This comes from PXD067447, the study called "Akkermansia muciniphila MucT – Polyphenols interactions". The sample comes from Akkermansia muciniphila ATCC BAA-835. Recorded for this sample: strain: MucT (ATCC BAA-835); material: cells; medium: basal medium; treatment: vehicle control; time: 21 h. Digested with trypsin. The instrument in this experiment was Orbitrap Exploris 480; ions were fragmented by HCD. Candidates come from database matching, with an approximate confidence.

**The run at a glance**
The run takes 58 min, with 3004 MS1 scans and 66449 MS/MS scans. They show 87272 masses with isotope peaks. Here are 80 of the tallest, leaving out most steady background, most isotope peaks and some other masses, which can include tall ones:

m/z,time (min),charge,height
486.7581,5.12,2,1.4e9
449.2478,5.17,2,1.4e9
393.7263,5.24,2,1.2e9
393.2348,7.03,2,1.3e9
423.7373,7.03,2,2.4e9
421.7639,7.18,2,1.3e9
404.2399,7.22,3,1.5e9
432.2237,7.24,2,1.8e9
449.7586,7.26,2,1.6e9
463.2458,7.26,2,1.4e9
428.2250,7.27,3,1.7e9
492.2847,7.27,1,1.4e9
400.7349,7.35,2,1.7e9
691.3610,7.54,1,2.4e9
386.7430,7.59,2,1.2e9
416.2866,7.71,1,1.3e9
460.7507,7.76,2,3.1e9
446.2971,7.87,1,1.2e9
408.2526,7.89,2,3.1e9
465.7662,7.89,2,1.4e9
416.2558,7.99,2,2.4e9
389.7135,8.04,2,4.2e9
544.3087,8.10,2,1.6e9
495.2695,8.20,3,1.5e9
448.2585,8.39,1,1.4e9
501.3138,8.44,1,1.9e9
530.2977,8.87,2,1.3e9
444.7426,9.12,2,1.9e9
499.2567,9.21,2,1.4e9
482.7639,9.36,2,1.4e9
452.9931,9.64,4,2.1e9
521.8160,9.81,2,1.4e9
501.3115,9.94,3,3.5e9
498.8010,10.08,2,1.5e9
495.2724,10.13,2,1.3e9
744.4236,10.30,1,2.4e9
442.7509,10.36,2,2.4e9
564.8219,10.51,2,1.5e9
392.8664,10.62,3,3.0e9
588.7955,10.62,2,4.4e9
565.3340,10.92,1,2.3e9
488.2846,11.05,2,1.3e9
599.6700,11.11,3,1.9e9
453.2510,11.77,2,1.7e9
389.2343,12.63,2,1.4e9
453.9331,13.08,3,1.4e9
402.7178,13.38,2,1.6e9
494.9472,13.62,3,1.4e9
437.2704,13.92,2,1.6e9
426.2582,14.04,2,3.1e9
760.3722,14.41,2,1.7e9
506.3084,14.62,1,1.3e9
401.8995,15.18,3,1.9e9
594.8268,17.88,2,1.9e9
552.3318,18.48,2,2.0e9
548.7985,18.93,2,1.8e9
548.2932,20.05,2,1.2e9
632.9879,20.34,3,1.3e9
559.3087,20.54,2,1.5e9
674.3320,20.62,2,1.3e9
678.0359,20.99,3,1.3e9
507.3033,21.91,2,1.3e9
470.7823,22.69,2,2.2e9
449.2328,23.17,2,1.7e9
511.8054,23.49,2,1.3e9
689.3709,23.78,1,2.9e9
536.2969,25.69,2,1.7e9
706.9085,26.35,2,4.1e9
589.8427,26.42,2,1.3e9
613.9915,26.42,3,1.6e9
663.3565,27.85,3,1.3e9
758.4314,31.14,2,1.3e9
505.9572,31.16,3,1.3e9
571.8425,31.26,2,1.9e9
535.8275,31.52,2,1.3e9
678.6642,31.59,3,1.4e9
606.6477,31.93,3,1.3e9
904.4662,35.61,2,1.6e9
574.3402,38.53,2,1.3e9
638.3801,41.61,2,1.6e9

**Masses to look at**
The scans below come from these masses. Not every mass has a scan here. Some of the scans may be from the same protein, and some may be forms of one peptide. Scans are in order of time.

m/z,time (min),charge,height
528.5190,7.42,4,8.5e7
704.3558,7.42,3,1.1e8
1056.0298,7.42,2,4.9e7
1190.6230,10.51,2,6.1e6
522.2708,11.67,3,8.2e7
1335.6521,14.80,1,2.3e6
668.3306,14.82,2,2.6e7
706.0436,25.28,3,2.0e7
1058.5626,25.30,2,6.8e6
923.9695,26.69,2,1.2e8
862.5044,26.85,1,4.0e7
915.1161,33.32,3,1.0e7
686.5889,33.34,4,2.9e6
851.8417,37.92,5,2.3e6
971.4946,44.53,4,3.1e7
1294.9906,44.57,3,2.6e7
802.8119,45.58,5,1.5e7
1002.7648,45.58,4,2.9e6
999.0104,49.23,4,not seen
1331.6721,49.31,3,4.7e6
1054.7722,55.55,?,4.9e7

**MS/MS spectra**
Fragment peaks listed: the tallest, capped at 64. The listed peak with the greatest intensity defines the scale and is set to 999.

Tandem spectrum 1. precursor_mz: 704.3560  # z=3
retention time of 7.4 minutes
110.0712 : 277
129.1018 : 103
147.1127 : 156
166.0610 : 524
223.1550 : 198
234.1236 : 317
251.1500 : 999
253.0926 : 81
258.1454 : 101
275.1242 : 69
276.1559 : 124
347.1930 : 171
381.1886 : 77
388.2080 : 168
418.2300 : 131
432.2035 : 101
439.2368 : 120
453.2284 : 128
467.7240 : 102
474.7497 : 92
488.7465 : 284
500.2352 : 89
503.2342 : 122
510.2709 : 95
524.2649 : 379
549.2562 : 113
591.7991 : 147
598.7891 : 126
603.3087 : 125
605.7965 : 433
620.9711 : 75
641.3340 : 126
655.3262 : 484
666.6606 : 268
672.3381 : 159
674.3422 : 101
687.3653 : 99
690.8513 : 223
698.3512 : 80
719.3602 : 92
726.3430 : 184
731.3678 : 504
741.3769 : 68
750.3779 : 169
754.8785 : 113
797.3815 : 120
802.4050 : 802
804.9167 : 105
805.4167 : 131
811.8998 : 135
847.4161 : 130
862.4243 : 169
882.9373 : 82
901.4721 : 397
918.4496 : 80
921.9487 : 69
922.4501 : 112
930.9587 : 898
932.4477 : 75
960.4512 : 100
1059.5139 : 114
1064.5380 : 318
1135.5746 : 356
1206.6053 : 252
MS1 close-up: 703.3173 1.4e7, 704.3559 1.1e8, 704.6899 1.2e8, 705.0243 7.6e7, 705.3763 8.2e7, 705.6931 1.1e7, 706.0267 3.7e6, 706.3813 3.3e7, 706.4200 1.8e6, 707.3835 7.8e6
Peaks accounted for:
147.1127 y1
276.1559 y2
347.1930 y3
418.2300 y4
603.3087 y6
674.3422 y7
731.3678 y8
802.4050 y9
901.4721 y10
1064.5380 y11
1135.5746 y12
1206.6053 y13
672.3381 y14++
804.9167 y16++
862.4243 y17++
930.9587 y18++
620.9711 y18+++
666.6606 y19+++
251.1500 b2
388.2080 b3
503.2342 b4
453.2284 b7++
488.7465 b8++
524.2649 b9++
605.7965 b10++
655.3262 b11++
690.8513 b12++
719.3602 b13++
754.8785 b14++
811.8998 b15++
847.4161 b16++
882.9373 b17++
918.4496 b18++
129.1018 y1-H2O
258.1454 y2-H2O
921.9487 y18-H2O++
922.4501 y18-NH3++
750.3779 b6-H2O
223.1550 a2
698.3512 parent-H2O+++
253.0926 HD internal
275.1242 HH internal
381.1886 HDK internal
110.0712 imm(H)
805.4167 y16++ isotope
Best candidate: IHHDKHHAAYVAGANAAAEK
Probability correct: 99%
Protein: Superoxide dismutase (Amuc_1592, B2ULM5)

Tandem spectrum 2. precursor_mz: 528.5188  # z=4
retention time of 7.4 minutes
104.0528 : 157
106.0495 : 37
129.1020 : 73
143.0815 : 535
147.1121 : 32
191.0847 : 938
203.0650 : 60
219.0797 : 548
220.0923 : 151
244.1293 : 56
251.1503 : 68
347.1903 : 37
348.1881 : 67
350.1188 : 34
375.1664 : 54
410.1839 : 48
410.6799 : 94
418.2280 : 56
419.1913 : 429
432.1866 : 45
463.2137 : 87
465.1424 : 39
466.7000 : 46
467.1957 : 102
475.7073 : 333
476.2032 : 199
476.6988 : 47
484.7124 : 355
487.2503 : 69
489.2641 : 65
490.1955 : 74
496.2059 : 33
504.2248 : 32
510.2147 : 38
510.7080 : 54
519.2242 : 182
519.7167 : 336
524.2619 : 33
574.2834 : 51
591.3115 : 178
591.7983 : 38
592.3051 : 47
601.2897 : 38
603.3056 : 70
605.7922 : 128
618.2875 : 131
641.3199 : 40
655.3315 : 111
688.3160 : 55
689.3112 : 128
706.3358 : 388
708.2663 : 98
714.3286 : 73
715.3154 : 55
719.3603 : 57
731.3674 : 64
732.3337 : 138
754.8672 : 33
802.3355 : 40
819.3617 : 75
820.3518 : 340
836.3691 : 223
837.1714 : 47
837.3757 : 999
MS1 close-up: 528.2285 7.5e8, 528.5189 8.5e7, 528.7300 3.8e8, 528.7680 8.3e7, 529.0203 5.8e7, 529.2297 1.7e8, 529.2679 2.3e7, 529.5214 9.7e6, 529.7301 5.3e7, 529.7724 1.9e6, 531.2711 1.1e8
Same neutral mass as scan 1, in a different charge state and at about the same time. Shared peaks include scan 1's b11++, b13++, b14++, y1, y3, y4, y6 and y8.
Peaks accounted for:
147.1121 y1
347.1903 y3
418.2280 y4
489.2641 y5
603.3056 y6
731.3674 y8
251.1503 b2
524.2619 b9++
605.7922 b10++
655.3315 b11++
719.3603 b13++
754.8672 b14++
129.1020 y1-H2O
714.3286 y8-NH3
Best candidate: IHHDKHHAAYVAGANAAAEK
Probability correct: 90%
Protein: Superoxide dismutase (Amuc_1592, B2ULM5)
Apparently also in the isolation window: SMMDKDKNS (2+), giving y1 106.0495, b2 219.0797, y2 220.0923, y3 348.1881, b3 350.1188, y4 463.2137, b4 465.1424, y6 706.3358, b6 708.2663, y7 837.3757

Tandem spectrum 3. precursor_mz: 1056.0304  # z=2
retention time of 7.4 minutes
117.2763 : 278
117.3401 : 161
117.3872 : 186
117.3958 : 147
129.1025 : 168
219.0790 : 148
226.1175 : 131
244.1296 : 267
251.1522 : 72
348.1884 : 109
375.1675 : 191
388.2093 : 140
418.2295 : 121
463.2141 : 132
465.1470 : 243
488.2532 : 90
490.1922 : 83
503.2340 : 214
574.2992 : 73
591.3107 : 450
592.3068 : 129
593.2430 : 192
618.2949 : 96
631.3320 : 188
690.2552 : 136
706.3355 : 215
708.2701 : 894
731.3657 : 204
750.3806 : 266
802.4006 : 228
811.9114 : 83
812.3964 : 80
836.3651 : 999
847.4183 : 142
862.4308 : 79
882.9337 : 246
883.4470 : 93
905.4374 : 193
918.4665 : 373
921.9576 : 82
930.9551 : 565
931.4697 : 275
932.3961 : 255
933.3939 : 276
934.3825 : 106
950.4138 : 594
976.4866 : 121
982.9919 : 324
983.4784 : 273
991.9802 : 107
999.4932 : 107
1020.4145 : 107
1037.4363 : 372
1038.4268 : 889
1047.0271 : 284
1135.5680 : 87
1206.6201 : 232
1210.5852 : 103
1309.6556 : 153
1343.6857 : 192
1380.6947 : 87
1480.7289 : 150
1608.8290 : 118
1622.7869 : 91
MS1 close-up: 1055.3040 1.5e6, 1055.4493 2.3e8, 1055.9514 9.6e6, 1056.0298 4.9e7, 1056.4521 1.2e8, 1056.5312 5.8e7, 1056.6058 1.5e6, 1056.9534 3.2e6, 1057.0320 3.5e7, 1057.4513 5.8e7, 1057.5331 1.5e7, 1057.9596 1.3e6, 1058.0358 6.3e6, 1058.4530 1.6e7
The same neutral mass as scan 1, at another charge and at about the same time. The peaks in common include that scan's b18++, y4, y8, y9, y12, y13, y17++ and y18++.
Peaks accounted for:
418.2295 y4
731.3657 y8
802.4006 y9
1135.5680 y12
1206.6201 y13
1343.6857 y14
1480.7289 y15
1608.8290 y16
862.4308 y17++
930.9551 y18++
999.4932 y19++
251.1522 b2
388.2093 b3
503.2340 b4
631.3320 b5
905.4374 b7
976.4866 b8
1210.5852 b10
1309.6556 b11
1380.6947 b12
1622.7869 b15
811.9114 b15++
847.4183 b16++
882.9337 b17++
918.4665 b18++
982.9919 b19++
129.1025 y1-H2O
883.4470 y10-H2O
921.9576 y18-H2O++
750.3806 b6-H2O
1047.0271 parent-H2O++
Best candidate: IHHDKHHAAYVAGANAAAEK
Probability correct: 99%
Protein: Superoxide dismutase (Amuc_1592, B2ULM5)

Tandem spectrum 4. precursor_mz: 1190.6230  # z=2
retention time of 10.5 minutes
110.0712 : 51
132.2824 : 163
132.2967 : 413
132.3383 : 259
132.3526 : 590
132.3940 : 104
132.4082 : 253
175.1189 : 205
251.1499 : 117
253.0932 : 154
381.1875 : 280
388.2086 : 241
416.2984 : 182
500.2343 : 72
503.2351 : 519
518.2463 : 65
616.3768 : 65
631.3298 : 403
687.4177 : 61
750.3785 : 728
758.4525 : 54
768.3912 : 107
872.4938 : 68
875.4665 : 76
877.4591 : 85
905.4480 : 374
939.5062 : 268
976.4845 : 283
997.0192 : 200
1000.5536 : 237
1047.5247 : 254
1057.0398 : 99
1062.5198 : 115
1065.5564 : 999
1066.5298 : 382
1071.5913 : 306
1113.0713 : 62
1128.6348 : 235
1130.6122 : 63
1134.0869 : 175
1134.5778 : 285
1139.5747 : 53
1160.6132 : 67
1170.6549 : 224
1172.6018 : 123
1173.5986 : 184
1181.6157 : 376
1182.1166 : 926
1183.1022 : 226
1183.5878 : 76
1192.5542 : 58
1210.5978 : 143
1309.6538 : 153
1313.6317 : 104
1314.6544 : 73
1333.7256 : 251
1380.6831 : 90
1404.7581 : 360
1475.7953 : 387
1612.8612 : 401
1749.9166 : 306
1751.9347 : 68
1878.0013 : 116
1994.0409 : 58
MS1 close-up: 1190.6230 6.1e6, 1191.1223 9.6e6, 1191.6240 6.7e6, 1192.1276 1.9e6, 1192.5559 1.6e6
Against scan 3, this peptide measures about 269.19 Da heavier. The peaks in common include that scan's b3, b4, b5, b7, b8, b10, b11 and b12. Shifted by that mass: scan 3's y4 to 687.4177 (y6 here), y8 to 1000.5536 (y10 here), y9 to 1071.5913 (y11 here), y12 to 1404.7581 (y14 here), y13 to 1475.7953 (y15 here).
Peaks accounted for:
175.1189 y1
416.2984 y3
616.3768 y5
687.4177 y6
758.4525 y7
872.4938 y8
1000.5536 y10
1071.5913 y11
1170.6549 y12
1333.7256 y13
1404.7581 y14
1475.7953 y15
1612.8612 y16
1749.9166 y17
875.4665 y17++
1878.0013 y18
939.5062 y18++
997.0192 y19++
1065.5564 y20++
1134.0869 y21++
251.1499 b2
388.2086 b3
503.2351 b4
631.3298 b5
768.3912 b6
905.4480 b7
976.4845 b8
1047.5247 b9
1210.5978 b10
1309.6538 b11
1380.6831 b12
1057.0398 y20-NH3++
750.3785 b6-H2O
877.4591 a7
1181.6157 parent-H2O++
1182.1166 parent-NH3++
253.0932 HD internal
381.1875 HDK internal
518.2463 HHDK internal
110.0712 imm(H)
Best candidate: IHHDKHHAAYVAGANAAAEKLR
Probability correct: 99%
Protein: Superoxide dismutase (Amuc_1592, B2ULM5)

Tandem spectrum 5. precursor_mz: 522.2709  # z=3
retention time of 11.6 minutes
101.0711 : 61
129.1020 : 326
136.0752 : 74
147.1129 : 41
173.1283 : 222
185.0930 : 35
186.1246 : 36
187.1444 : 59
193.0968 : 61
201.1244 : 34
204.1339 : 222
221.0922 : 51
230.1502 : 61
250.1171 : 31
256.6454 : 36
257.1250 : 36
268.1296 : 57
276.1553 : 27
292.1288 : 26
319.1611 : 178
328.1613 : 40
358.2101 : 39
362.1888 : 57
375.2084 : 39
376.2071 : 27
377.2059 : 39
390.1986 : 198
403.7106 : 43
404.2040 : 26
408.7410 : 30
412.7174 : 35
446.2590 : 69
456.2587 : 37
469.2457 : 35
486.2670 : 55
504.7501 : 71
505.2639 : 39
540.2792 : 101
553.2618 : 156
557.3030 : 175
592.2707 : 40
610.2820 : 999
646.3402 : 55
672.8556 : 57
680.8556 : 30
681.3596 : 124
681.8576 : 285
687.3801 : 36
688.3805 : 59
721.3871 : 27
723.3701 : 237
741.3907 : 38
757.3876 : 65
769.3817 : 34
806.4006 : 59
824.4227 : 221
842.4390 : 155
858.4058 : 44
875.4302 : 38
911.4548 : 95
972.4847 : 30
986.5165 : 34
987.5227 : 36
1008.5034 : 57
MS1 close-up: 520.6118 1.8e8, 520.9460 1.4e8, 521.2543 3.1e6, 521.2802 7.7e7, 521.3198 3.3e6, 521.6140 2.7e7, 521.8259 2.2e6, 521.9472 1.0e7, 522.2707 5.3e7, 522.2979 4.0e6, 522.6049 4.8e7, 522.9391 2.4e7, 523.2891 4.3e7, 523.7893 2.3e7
Peaks accounted for:
147.1129 y1
204.1339 y2
319.1611 y3
390.1986 y4
553.2618 y5
610.2820 y6
723.3701 y7
362.1888 y7++
824.4227 y8
412.7174 y8++
911.4548 y9
1008.5034 y10
504.7501 y10++
540.2792 y11++
230.1502 b2
358.2101 b3
486.2670 b4
557.3030 b5
741.3907 b7
842.4390 b8
129.1020 y1-H2O
186.1246 y2-H2O
268.1296 y5-H2O++
592.2707 y6-H2O
806.4006 y8-H2O
403.7106 y8-H2O++
404.2040 y8-NH3++
469.2457 b4-NH3
185.0930 PS internal
193.0968 GY-CO internal
221.0922 GY internal
257.1250 QQ internal
292.1288 GYA internal
328.1613 QQA internal
456.2587 KQQA internal
101.0711 imm(Q)
136.0752 imm(Y)
Best candidate: TKQQAPSTIGYADGK
Probability correct: 99%
Protein: Superoxide dismutase (Amuc_1592, B2ULM5)

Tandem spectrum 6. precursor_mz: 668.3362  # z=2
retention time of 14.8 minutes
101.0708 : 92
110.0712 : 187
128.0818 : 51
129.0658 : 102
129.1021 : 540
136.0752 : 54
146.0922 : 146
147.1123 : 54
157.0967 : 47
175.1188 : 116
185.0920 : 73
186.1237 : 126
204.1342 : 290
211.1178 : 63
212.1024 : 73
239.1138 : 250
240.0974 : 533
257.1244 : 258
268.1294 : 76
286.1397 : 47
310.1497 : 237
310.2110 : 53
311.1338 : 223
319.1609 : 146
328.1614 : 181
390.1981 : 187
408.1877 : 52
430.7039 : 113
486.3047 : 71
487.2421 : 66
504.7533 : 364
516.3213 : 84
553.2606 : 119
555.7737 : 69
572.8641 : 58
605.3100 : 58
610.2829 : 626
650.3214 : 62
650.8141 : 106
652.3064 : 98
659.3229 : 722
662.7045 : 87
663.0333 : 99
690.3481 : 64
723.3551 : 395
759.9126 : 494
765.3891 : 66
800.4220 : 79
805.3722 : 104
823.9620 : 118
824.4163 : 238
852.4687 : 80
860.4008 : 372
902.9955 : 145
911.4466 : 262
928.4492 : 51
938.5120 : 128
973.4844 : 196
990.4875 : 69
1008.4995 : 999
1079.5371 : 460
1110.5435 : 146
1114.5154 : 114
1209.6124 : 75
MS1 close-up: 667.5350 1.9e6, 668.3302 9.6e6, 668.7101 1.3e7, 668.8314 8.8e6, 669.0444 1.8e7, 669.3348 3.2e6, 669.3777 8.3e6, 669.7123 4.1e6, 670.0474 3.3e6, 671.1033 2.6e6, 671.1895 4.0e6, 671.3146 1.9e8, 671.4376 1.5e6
Relative to scan 5, this peptide measures about 229.13 Da lighter. Recurring here: scan 5's y3, y4, y5, y6, y8, y9, y10 and y10++. Moved by the same mass: scan 5's b5 to 328.1614 (b3 here).
Peaks accounted for:
147.1123 y1
204.1342 y2
319.1609 y3
390.1981 y4
553.2606 y5
610.2829 y6
824.4163 y8
911.4466 y9
1008.4995 y10
504.7533 y10++
1079.5371 y11
257.1244 b2
328.1614 b3
129.1021 y1-H2O
186.1237 y2-H2O
990.4875 y10-H2O
239.1138 b2-H2O
240.0974 b2-NH3
310.1497 b3-H2O
311.1338 b3-NH3
408.1877 b4-NH3
765.3891 b8-H2O
928.4492 b9-H2O
1114.5154 b11-H2O
101.0708 a1
659.3229 parent-H2O++
157.0967 PS-CO internal
185.0920 PS internal
268.1294 PST-H2O internal
286.1397 PST internal
136.0752 imm(Y)
Best candidate: QQAPSTIGYADGK
Probability correct: 90%
Protein: Superoxide dismutase (Amuc_1592, B2ULM5)
Apparently also in the isolation window: KATGKPLVVHLHASQFDR (3+), giving y1 175.1188, b5 486.3047, y5 652.3064, y7 860.4008, y8 973.4844, y9 1110.5435, y10 1209.6124

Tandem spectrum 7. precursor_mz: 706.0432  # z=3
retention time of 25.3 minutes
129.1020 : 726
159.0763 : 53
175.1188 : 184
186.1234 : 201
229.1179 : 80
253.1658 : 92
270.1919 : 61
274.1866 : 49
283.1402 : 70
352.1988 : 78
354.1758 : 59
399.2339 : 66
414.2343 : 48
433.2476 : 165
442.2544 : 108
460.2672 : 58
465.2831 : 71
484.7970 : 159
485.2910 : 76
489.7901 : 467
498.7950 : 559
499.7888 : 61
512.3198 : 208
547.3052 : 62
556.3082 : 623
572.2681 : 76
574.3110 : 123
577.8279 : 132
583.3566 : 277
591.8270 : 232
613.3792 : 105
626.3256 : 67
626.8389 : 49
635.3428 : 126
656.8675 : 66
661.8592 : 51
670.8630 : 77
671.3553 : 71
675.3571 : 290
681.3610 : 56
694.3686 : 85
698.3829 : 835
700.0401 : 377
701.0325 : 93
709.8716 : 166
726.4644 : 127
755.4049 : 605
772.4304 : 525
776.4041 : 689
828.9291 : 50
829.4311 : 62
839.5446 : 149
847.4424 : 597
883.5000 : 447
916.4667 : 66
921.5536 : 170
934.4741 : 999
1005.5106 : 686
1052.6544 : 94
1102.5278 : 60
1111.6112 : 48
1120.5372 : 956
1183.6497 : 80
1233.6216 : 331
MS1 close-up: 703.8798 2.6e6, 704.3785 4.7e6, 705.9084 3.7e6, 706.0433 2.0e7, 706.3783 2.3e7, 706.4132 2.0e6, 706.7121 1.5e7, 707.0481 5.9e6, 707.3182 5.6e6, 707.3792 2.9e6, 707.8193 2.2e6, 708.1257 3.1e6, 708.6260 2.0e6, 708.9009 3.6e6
Peaks accounted for:
175.1188 y1
274.1866 y2
460.2672 y3
574.3110 y4
675.3571 y5
776.4041 y6
847.4424 y7
934.4741 y8
1005.5106 y9
1120.5372 y10
1233.6216 y11
681.3610 y12++
709.8716 y13++
270.1919 b2
399.2339 b3
512.3198 b4
583.3566 b5
698.3829 b6
755.4049 b7
883.5000 b8
442.2544 b8++
498.7950 b9++
1111.6112 b10
556.3082 b10++
591.8270 b11++
635.3428 b12++
670.8630 b13++
828.9291 b16++
829.4311 y7-H2O
916.4667 y8-H2O
1102.5278 y10-H2O
253.1658 b2-NH3
433.2476 b8-H2O++
489.7901 b9-H2O++
547.3052 b10-H2O++
661.8592 b13-H2O++
700.0401 parent-H2O+++
159.0763 AS internal
186.1234 GK internal
229.1179 LD internal
414.2343 DGKL internal
Best candidate: LREIADGKLDASATTNWVR
Probability correct: 99%
Protein: Superoxide dismutase (Amuc_1592, B2ULM5)
Apparently also in the isolation window: DSGVNVIIGVRPGK (2+), giving b6 572.2681, y6 613.3792, y7 726.4644, y8 839.5446, y10 1052.6544

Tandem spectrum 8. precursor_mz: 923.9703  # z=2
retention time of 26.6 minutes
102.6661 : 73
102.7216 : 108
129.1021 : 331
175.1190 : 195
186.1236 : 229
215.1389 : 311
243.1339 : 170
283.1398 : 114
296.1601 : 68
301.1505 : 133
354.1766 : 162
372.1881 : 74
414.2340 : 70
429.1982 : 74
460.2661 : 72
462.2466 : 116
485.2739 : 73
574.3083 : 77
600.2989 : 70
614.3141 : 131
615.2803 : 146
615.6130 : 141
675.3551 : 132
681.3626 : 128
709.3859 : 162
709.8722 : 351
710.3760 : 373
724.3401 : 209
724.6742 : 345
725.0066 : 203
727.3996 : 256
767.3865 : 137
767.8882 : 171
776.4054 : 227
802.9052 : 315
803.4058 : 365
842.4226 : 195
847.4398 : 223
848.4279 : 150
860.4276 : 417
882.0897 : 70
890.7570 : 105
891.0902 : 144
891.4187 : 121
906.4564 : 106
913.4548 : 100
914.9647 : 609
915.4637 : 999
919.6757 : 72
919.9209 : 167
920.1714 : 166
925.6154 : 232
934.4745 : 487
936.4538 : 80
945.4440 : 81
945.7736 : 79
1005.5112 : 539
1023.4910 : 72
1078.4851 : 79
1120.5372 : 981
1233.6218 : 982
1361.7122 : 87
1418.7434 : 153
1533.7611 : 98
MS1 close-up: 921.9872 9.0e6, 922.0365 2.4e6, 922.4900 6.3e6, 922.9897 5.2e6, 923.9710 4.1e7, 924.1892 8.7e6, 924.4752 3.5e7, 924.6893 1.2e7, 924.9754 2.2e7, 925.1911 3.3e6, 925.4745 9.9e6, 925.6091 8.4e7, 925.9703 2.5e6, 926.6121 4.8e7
Against scan 7, this peptide measures about 269.18 Da lighter. Recurring here: scan 7's y6, y7, y8, y9, y10, y11, y12++ and y13++. Moved by the same mass: that scan's b4 to 243.1339 (b2 here), b6 to 429.1982 (b4 here), b8 to 614.3141 (b6 here), b10 to 842.4226 (b8 here).
Peaks accounted for:
175.1190 y1
460.2661 y3
574.3083 y4
675.3551 y5
776.4054 y6
847.4398 y7
934.4745 y8
1005.5112 y9
1120.5372 y10
1233.6218 y11
1361.7122 y12
681.3626 y12++
1418.7434 y13
709.8722 y13++
1533.7611 y14
767.3865 y14++
802.9052 y15++
243.1339 b2
429.1982 b4
614.3141 b6
727.3996 b7
842.4226 b8
913.4548 b9
296.1601 b3-H2O
709.3859 b7-H2O
710.3760 b7-NH3
215.1389 a2
914.9647 parent-H2O++
186.1236 GK internal
301.1505 DGK internal
372.1881 ADGK internal
414.2340 DGKL internal
767.8882 y14++ isotope
803.4058 y15++ isotope
915.4637 parent-H2O++ isotope
Best candidate: EIADGKLDASATTNWVR
Probability correct: 99%
Protein: Superoxide dismutase (Amuc_1592, B2ULM5)

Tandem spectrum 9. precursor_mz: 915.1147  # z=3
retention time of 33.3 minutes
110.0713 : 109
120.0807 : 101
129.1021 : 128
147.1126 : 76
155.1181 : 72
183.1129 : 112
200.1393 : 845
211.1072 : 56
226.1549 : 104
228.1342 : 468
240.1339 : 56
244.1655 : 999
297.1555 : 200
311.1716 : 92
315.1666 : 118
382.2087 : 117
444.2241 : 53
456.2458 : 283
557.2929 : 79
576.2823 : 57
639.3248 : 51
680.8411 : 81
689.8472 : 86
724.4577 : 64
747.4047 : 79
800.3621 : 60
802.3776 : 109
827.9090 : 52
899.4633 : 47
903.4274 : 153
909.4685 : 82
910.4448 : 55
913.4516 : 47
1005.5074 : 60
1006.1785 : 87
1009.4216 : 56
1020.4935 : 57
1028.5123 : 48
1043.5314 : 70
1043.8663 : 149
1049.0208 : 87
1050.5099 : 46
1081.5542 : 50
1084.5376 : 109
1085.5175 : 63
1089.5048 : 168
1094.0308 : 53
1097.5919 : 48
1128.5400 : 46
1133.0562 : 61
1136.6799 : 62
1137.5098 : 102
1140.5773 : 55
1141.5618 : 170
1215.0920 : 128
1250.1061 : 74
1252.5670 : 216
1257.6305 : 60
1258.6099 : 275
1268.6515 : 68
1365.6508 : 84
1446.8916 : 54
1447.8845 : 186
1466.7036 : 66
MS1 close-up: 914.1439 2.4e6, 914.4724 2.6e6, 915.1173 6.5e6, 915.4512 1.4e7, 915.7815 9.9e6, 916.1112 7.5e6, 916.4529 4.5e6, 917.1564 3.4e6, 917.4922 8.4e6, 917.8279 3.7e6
Peaks accounted for:
147.1126 y1
244.1655 y2
456.2458 y4
557.2929 y5
802.3776 y7
903.4274 y8
1089.5048 y9
1252.5670 y10
1365.6508 y11
1466.7036 y12
1005.5074 y17++
1049.0208 y18++
1084.5376 y19++
1141.5618 y20++
1215.0920 y21++
1258.6099 y22++
228.1342 b2
315.1666 b3
576.2823 b5
1140.5773 b11
639.3248 b12++
689.8472 b13++
1028.5123 b18++
1094.0308 b19++
129.1021 y1-H2O
226.1549 y2-H2O
899.4633 y15-H2O++
1133.0562 y20-NH3++
1250.1061 y22-NH3++
211.1072 b2-NH3
297.1555 b3-H2O
444.2241 b4-H2O
680.8411 b13-H2O++
1085.5175 b19-NH3++
200.1393 a2
110.0713 imm(H)
120.0807 imm(F)
Best candidate: NLSFNASGHVLHTIYWTNMTPDPK
Probability correct: 99%
Protein: Superoxide dismutase (Amuc_1592, B2ULM5)

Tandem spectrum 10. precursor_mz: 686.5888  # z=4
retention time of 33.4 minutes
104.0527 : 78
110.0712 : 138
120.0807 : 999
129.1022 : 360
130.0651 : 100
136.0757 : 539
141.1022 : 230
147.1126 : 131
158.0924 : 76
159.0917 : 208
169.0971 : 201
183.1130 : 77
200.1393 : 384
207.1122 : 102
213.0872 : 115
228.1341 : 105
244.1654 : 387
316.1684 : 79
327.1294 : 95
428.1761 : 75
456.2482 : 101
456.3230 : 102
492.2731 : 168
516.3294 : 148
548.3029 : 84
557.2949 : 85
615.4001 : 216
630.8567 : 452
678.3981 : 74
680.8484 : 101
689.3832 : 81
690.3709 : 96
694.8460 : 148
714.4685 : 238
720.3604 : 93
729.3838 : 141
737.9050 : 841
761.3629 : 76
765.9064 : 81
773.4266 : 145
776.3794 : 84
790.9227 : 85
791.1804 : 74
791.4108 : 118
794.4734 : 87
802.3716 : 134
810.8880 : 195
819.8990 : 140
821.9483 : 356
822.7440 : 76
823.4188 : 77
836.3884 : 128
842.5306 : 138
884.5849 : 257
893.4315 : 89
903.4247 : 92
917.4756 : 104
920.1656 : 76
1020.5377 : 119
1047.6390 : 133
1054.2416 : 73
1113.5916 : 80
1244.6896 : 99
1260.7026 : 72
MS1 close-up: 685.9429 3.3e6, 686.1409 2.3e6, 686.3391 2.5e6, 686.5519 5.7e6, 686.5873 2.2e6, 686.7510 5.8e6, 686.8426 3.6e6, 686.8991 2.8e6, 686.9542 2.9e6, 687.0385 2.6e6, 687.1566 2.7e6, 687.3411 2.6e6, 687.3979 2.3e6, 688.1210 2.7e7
The same neutral mass as scan 9, in a different charge state and at about the same time. Shared peaks include scan 9's b2, y1, y2, y4, y5, y7 and y8.
Peaks accounted for:
147.1126 y1
244.1654 y2
456.2482 y4
557.2949 y5
802.3716 y7
903.4247 y8
761.3629 y20+++
228.1341 b2
129.1022 y1-H2O
680.8484 b13-H2O++
200.1393 a2
104.0527 imm(M)
110.0712 imm(H)
120.0807 imm(F)
136.0757 imm(Y)
159.0917 imm(W)
Best candidate: NLSFNASGHVLHTIYWTNMTPDPK
Probability correct: 90%
Protein: Superoxide dismutase (Amuc_1592, B2ULM5)

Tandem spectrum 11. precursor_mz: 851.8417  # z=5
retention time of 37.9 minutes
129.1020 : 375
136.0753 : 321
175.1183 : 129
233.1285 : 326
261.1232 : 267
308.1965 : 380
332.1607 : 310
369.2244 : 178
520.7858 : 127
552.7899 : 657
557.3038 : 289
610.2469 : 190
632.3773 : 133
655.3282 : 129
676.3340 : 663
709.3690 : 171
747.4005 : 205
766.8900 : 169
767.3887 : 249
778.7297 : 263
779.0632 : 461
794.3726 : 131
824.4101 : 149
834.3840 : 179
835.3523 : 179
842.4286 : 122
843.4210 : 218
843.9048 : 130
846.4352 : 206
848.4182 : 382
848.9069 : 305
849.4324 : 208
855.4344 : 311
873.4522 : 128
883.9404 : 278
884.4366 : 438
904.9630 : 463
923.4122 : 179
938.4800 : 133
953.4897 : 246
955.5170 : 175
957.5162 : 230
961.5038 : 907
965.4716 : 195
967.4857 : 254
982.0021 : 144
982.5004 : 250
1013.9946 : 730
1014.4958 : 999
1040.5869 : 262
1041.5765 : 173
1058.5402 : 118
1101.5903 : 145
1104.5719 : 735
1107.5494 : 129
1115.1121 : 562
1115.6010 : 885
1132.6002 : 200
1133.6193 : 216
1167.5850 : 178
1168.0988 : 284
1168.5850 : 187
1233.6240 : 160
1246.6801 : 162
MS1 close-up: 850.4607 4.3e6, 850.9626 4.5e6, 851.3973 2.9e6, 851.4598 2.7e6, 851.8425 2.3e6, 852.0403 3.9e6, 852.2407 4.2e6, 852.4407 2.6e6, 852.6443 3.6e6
Peaks accounted for:
175.1183 y1
632.3773 y5
747.4005 y6
1104.5719 y9
552.7899 y9++
1233.6240 y10
709.3690 y12++
766.8900 y13++
848.4182 y14++
883.9404 y15++
965.4716 y16++
1013.9946 y17++
676.3340 y17+++
1167.5850 y20++
778.7297 y20+++
849.4324 y22+++
557.3038 b5
842.4286 b8
955.5170 b9
855.4344 b16++
904.9630 b17++
961.5038 b18++
1058.5402 b20++
1115.1121 b21++
824.4101 b8-H2O
938.4800 b9-NH3
846.4352 b16-H2O++
233.1285 PY-CO internal
261.1232 PY internal
308.1965 LPP internal
332.1607 PYA internal
610.2469 PYAYD internal
136.0753 imm(Y)
767.3887 y13++ isotope
779.0632 y20+++ isotope
884.4366 y15++ isotope
1014.4958 y17++ isotope
Best candidate: TKQQAPSTIGYADGKYVLPPLPYAYDALEPM(ox)LDEKTVR
Probability correct: 90%
Protein: Superoxide dismutase (Amuc_1592, B2ULM5)

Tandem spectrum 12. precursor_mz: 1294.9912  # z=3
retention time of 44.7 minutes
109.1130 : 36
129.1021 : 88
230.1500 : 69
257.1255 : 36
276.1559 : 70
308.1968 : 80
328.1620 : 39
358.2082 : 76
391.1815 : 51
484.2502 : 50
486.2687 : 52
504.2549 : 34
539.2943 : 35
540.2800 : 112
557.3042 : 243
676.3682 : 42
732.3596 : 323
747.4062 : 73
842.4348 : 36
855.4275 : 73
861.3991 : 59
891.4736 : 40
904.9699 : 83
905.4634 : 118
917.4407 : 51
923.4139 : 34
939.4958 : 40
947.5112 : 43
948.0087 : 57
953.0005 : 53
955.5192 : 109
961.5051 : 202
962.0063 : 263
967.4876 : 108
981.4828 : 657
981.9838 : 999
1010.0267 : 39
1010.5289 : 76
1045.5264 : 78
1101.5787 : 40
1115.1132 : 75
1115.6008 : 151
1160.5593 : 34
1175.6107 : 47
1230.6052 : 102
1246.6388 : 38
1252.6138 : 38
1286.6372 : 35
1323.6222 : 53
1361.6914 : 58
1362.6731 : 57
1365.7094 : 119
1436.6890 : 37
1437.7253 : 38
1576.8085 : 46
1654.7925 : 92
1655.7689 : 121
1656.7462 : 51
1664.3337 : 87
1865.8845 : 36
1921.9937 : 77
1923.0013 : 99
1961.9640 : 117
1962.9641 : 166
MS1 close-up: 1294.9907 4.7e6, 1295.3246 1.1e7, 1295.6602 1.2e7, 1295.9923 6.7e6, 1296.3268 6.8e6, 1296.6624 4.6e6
Against scan 5, the neutral mass is about 2318.16 Da heavier. Recurring here: that scan's b2, b3, b4, b5 and b8.
Peaks accounted for:
276.1559 y2
391.1815 y3
732.3596 y6
861.3991 y7
1045.5264 y9
1160.5593 y10
1323.6222 y11
1654.7925 y14
1961.9640 y17
981.4828 y17++
230.1500 b2
358.2082 b3
486.2687 b4
557.3042 b5
842.4348 b8
955.5192 b9
1175.6107 b11
1246.6388 b12
1361.6914 b13
855.4275 b16++
904.9699 b17++
1921.9937 b18
961.5051 b18++
1010.0267 b19++
1115.1132 b21++
129.1021 y1-H2O
539.2943 b5-H2O
540.2800 b5-NH3
953.0005 b18-NH3++
257.1255 QQ internal
308.1968 LPP internal
328.1620 QQA internal
905.4634 b17++ isotope
962.0063 b18++ isotope
981.9838 y17++ isotope
1010.5289 b19++ isotope
1923.0013 b18 isotope
1962.9641 y17 isotope
Best candidate: TKQQAPSTIGYADGKYVLPPLPYAYDALEPMLDEK
Probability correct: 99%
Protein: Superoxide dismutase (Amuc_1592, B2ULM5)

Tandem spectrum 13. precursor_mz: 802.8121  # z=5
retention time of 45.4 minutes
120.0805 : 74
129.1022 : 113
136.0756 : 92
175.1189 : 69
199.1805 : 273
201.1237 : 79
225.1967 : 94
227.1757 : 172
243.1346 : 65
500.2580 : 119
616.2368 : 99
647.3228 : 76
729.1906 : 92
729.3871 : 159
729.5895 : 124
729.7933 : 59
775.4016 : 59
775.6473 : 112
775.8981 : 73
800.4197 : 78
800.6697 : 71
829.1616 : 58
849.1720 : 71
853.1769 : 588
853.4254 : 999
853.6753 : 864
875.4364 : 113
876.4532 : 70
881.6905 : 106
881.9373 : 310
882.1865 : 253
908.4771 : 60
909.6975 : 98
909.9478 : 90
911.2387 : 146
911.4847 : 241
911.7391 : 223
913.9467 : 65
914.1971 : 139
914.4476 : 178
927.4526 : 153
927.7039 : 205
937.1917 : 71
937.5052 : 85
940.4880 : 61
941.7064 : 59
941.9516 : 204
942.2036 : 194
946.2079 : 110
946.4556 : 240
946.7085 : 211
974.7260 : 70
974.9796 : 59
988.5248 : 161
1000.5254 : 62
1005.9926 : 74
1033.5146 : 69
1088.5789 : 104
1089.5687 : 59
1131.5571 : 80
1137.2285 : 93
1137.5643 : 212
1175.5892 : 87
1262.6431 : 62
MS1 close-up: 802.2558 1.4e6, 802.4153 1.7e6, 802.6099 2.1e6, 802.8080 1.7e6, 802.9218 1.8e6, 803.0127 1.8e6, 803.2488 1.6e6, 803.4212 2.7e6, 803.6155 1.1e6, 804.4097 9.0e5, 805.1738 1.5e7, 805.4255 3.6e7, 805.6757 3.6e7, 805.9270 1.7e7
Peaks accounted for:
175.1189 y1
1088.5789 y9
1005.9926 y17++
946.4556 b9
1000.5254 b19++
729.3871 y6-H2O
136.0756 imm(Y)
Best candidate: QQAPSTIGYADGKYVLPPLPYAYDALEPMLDEKTVR
Probability correct: 60%
Protein: Superoxide dismutase (Amuc_1592, B2ULM5), if the peptide is right

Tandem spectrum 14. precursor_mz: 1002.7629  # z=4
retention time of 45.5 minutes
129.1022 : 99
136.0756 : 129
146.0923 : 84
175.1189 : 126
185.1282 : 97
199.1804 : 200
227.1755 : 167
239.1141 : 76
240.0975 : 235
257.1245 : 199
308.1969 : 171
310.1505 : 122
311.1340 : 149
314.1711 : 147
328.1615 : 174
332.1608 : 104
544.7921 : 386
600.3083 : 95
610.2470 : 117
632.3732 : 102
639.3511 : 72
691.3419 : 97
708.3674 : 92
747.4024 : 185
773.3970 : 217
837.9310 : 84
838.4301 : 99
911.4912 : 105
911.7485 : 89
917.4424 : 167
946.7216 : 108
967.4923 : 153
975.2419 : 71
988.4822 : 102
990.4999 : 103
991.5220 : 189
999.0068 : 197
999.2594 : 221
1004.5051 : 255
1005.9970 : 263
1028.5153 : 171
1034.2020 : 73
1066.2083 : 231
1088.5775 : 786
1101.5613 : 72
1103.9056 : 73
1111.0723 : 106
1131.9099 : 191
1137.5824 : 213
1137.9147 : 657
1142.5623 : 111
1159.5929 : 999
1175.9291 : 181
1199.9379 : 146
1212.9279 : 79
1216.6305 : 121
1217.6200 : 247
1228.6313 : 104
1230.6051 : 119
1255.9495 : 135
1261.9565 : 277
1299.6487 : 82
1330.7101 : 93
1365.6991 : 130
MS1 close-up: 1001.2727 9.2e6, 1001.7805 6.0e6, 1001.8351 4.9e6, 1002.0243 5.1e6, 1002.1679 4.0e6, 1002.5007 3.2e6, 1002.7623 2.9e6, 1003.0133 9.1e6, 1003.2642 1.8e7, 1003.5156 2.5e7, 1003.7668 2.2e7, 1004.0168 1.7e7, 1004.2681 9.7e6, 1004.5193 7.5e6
Peaks accounted for:
175.1189 y1
632.3732 y5
747.4024 y6
991.5220 y8
1088.5775 y9
544.7921 y9++
1217.6200 y10
1330.7101 y11
1005.9970 y17++
1111.0723 y19++
257.1245 b2
328.1615 b3
708.3674 b7
837.9310 b16++
600.3083 y10-H2O++
239.1141 b2-H2O
240.0975 b2-NH3
310.1505 b3-H2O
311.1340 b3-NH3
691.3419 b7-NH3
308.1969 PLP internal
314.1711 ALE internal
332.1608 PYA internal
610.2470 PYAYD internal
136.0756 imm(Y)
838.4301 b16++ isotope
Best candidate: QQAPS(-h2o)TIGYADGKYVLP(ox)PLPYAYDALEPMLDEKTVR
Probability correct: 30%
Protein: Superoxide dismutase (Amuc_1592, B2ULM5), if the peptide is right

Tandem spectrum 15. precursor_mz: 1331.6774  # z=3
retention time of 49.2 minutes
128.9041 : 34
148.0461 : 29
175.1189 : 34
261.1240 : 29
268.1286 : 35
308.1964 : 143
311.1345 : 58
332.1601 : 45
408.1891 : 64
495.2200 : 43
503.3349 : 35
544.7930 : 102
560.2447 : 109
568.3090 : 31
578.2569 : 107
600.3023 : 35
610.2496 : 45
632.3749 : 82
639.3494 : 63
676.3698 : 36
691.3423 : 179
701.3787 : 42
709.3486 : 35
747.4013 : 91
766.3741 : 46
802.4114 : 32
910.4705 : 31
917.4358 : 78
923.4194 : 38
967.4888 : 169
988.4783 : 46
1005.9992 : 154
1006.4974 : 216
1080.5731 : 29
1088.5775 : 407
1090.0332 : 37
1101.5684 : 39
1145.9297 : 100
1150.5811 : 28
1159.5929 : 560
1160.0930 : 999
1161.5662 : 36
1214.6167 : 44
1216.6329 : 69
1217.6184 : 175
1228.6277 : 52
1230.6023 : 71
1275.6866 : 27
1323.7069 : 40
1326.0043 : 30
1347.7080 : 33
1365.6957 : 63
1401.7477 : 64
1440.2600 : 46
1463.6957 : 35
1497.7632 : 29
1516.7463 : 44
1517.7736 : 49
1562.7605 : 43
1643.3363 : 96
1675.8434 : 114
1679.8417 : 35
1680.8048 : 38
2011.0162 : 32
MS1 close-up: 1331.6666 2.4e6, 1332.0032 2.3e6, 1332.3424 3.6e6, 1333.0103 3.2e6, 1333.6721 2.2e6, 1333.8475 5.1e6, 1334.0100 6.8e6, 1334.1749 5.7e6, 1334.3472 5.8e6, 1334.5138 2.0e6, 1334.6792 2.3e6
Relative to scan 11, the neutral mass is about 262.16 Da lighter. Shared peaks include scan 11's y1, y5 and y6.
Peaks accounted for:
175.1189 y1
503.3349 y4
632.3749 y5
747.4013 y6
1088.5775 y9
544.7930 y9++
1217.6184 y10
1401.7477 y12
701.3787 y12++
1516.7463 y13
1679.8417 y14
2011.0162 y17
1005.9992 y17++
1159.5929 y20++
311.1345 b3
408.1891 b4
495.2200 b5
709.3486 b7
766.3741 b8
1463.6957 b14
1562.7605 b15
1675.8434 b16
600.3023 y10-H2O++
1150.5811 y20-H2O++
578.2569 b6-H2O
691.3423 b7-H2O
1230.6023 b23-NH3++
1326.0043 parent-NH3+++
261.1240 PY internal
308.1964 LPP internal
332.1601 PYA internal
610.2496 PYAYD internal
639.3494 PPLPYA internal
1006.4974 y17++ isotope
1160.0930 y20++ isotope
Best candidate: (pyro)-QQAPSTIGYADGKYVLPPLPYAYDALEPMLDEKTVR
Probability correct: 99%
Protein: Superoxide dismutase (Amuc_1592, B2ULM5)

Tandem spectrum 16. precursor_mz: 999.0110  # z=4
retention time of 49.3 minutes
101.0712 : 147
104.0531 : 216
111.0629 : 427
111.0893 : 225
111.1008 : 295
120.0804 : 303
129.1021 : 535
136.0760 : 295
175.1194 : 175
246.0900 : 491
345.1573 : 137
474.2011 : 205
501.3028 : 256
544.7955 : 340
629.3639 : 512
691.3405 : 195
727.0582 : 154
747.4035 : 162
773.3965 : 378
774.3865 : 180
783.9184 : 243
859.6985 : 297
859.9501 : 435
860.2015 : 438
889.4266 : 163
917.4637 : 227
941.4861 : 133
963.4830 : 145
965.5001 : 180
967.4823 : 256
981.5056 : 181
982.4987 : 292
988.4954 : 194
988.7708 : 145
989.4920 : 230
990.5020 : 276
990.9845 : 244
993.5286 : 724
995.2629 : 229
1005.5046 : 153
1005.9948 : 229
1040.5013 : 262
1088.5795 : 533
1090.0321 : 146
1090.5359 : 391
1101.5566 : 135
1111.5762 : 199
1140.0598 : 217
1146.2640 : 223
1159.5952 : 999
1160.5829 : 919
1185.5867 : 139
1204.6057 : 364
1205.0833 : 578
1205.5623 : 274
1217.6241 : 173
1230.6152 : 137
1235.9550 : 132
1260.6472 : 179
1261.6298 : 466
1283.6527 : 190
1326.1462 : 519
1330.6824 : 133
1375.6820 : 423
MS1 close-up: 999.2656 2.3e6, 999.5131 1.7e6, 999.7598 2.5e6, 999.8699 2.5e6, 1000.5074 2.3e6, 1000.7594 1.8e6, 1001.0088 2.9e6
The same neutral mass as scan 15, in a different charge state and at about the same time. The peaks in common include that scan's y1, y6, y9, y9++, y10, y17++ and y20++.
Peaks accounted for:
175.1194 y1
747.4035 y6
1088.5795 y9
544.7955 y9++
1217.6241 y10
1005.9948 y17++
1159.5952 y20++
773.3965 y20+++
691.3405 b7-H2O
1230.6152 b23-NH3++
101.0712 imm(Q)
104.0531 imm(M)
136.0760 imm(Y)
Best candidate: (pyro)-QQAPSTIGYADGKYVLPPLPYAYDALEPMLDEKTVR
Probability correct: 60%
Protein: Superoxide dismutase (Amuc_1592, B2ULM5), if the peptide is right
Apparently also in the isolation window: MNVEIETVDASERFLAALDGESDPEKK (3+), giving b2 246.0900, b3 345.1573, b4 474.2011, y4 501.3028, y8 889.4266

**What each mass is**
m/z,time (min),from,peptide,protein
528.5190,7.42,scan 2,IHHDKHHAAYVAGANAAAEK,Superoxide dismutase (B2ULM5)
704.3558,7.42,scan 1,IHHDKHHAAYVAGANAAAEK,Superoxide dismutase (B2ULM5)
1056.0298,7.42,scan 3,IHHDKHHAAYVAGANAAAEK,Superoxide dismutase (B2ULM5)
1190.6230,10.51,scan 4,IHHDKHHAAYVAGANAAAEKLR,Superoxide dismutase (B2ULM5)
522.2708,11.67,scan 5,TKQQAPSTIGYADGK,Superoxide dismutase (B2ULM5)
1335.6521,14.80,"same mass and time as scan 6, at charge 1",QQAPSTIGYADGK,Superoxide dismutase (B2ULM5)
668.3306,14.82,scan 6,QQAPSTIGYADGK,Superoxide dismutase (B2ULM5)
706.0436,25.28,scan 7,LREIADGKLDASATTNWVR,Superoxide dismutase (B2ULM5)
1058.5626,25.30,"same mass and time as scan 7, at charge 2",LREIADGKLDASATTNWVR,Superoxide dismutase (B2ULM5)
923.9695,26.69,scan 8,EIADGKLDASATTNWVR,Superoxide dismutase (B2ULM5)
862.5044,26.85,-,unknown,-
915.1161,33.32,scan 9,NLSFNASGHVLHTIYWTNMTPDPK,Superoxide dismutase (B2ULM5)
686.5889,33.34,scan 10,NLSFNASGHVLHTIYWTNMTPDPK,Superoxide dismutase (B2ULM5)
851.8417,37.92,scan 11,TKQQAPSTIGYADGKYVLPPLPYAYDALEPM(ox)LDEKTVR,Superoxide dismutase (B2ULM5)
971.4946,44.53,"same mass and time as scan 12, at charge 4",TKQQAPSTIGYADGKYVLPPLPYAYDALEPMLDEK,Superoxide dismutase (B2ULM5)
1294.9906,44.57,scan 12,TKQQAPSTIGYADGKYVLPPLPYAYDALEPMLDEK,Superoxide dismutase (B2ULM5)
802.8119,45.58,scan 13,QQAPSTIGYADGKYVLPPLPYAYDALEPMLDEKTVR (uncertain),"Superoxide dismutase (B2ULM5), if the peptide is right"
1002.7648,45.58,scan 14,QQAPS(-h2o)TIGYADGKYVLP(ox)PLPYAYDALEPMLDEKTVR (only a guess),"Superoxide dismutase (B2ULM5), if the peptide is right"
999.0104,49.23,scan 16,(pyro)-QQAPSTIGYADGKYVLPPLPYAYDALEPMLDEKTVR (uncertain),"Superoxide dismutase (B2ULM5), if the peptide is right"
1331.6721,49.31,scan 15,(pyro)-QQAPSTIGYADGKYVLPPLPYAYDALEPMLDEKTVR,Superoxide dismutase (B2ULM5)
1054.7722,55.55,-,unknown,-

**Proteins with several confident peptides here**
- Scans 1, 2, 3, 4, 5, 6, 7, 8, 9, 10, 11, 12 and 15: 10 peptides of Superoxide dismutase (Amuc_1592, B2ULM5). These scans cover residues 2-102 of its 214 residues. Scans 13, 14 and 16 may belong here too.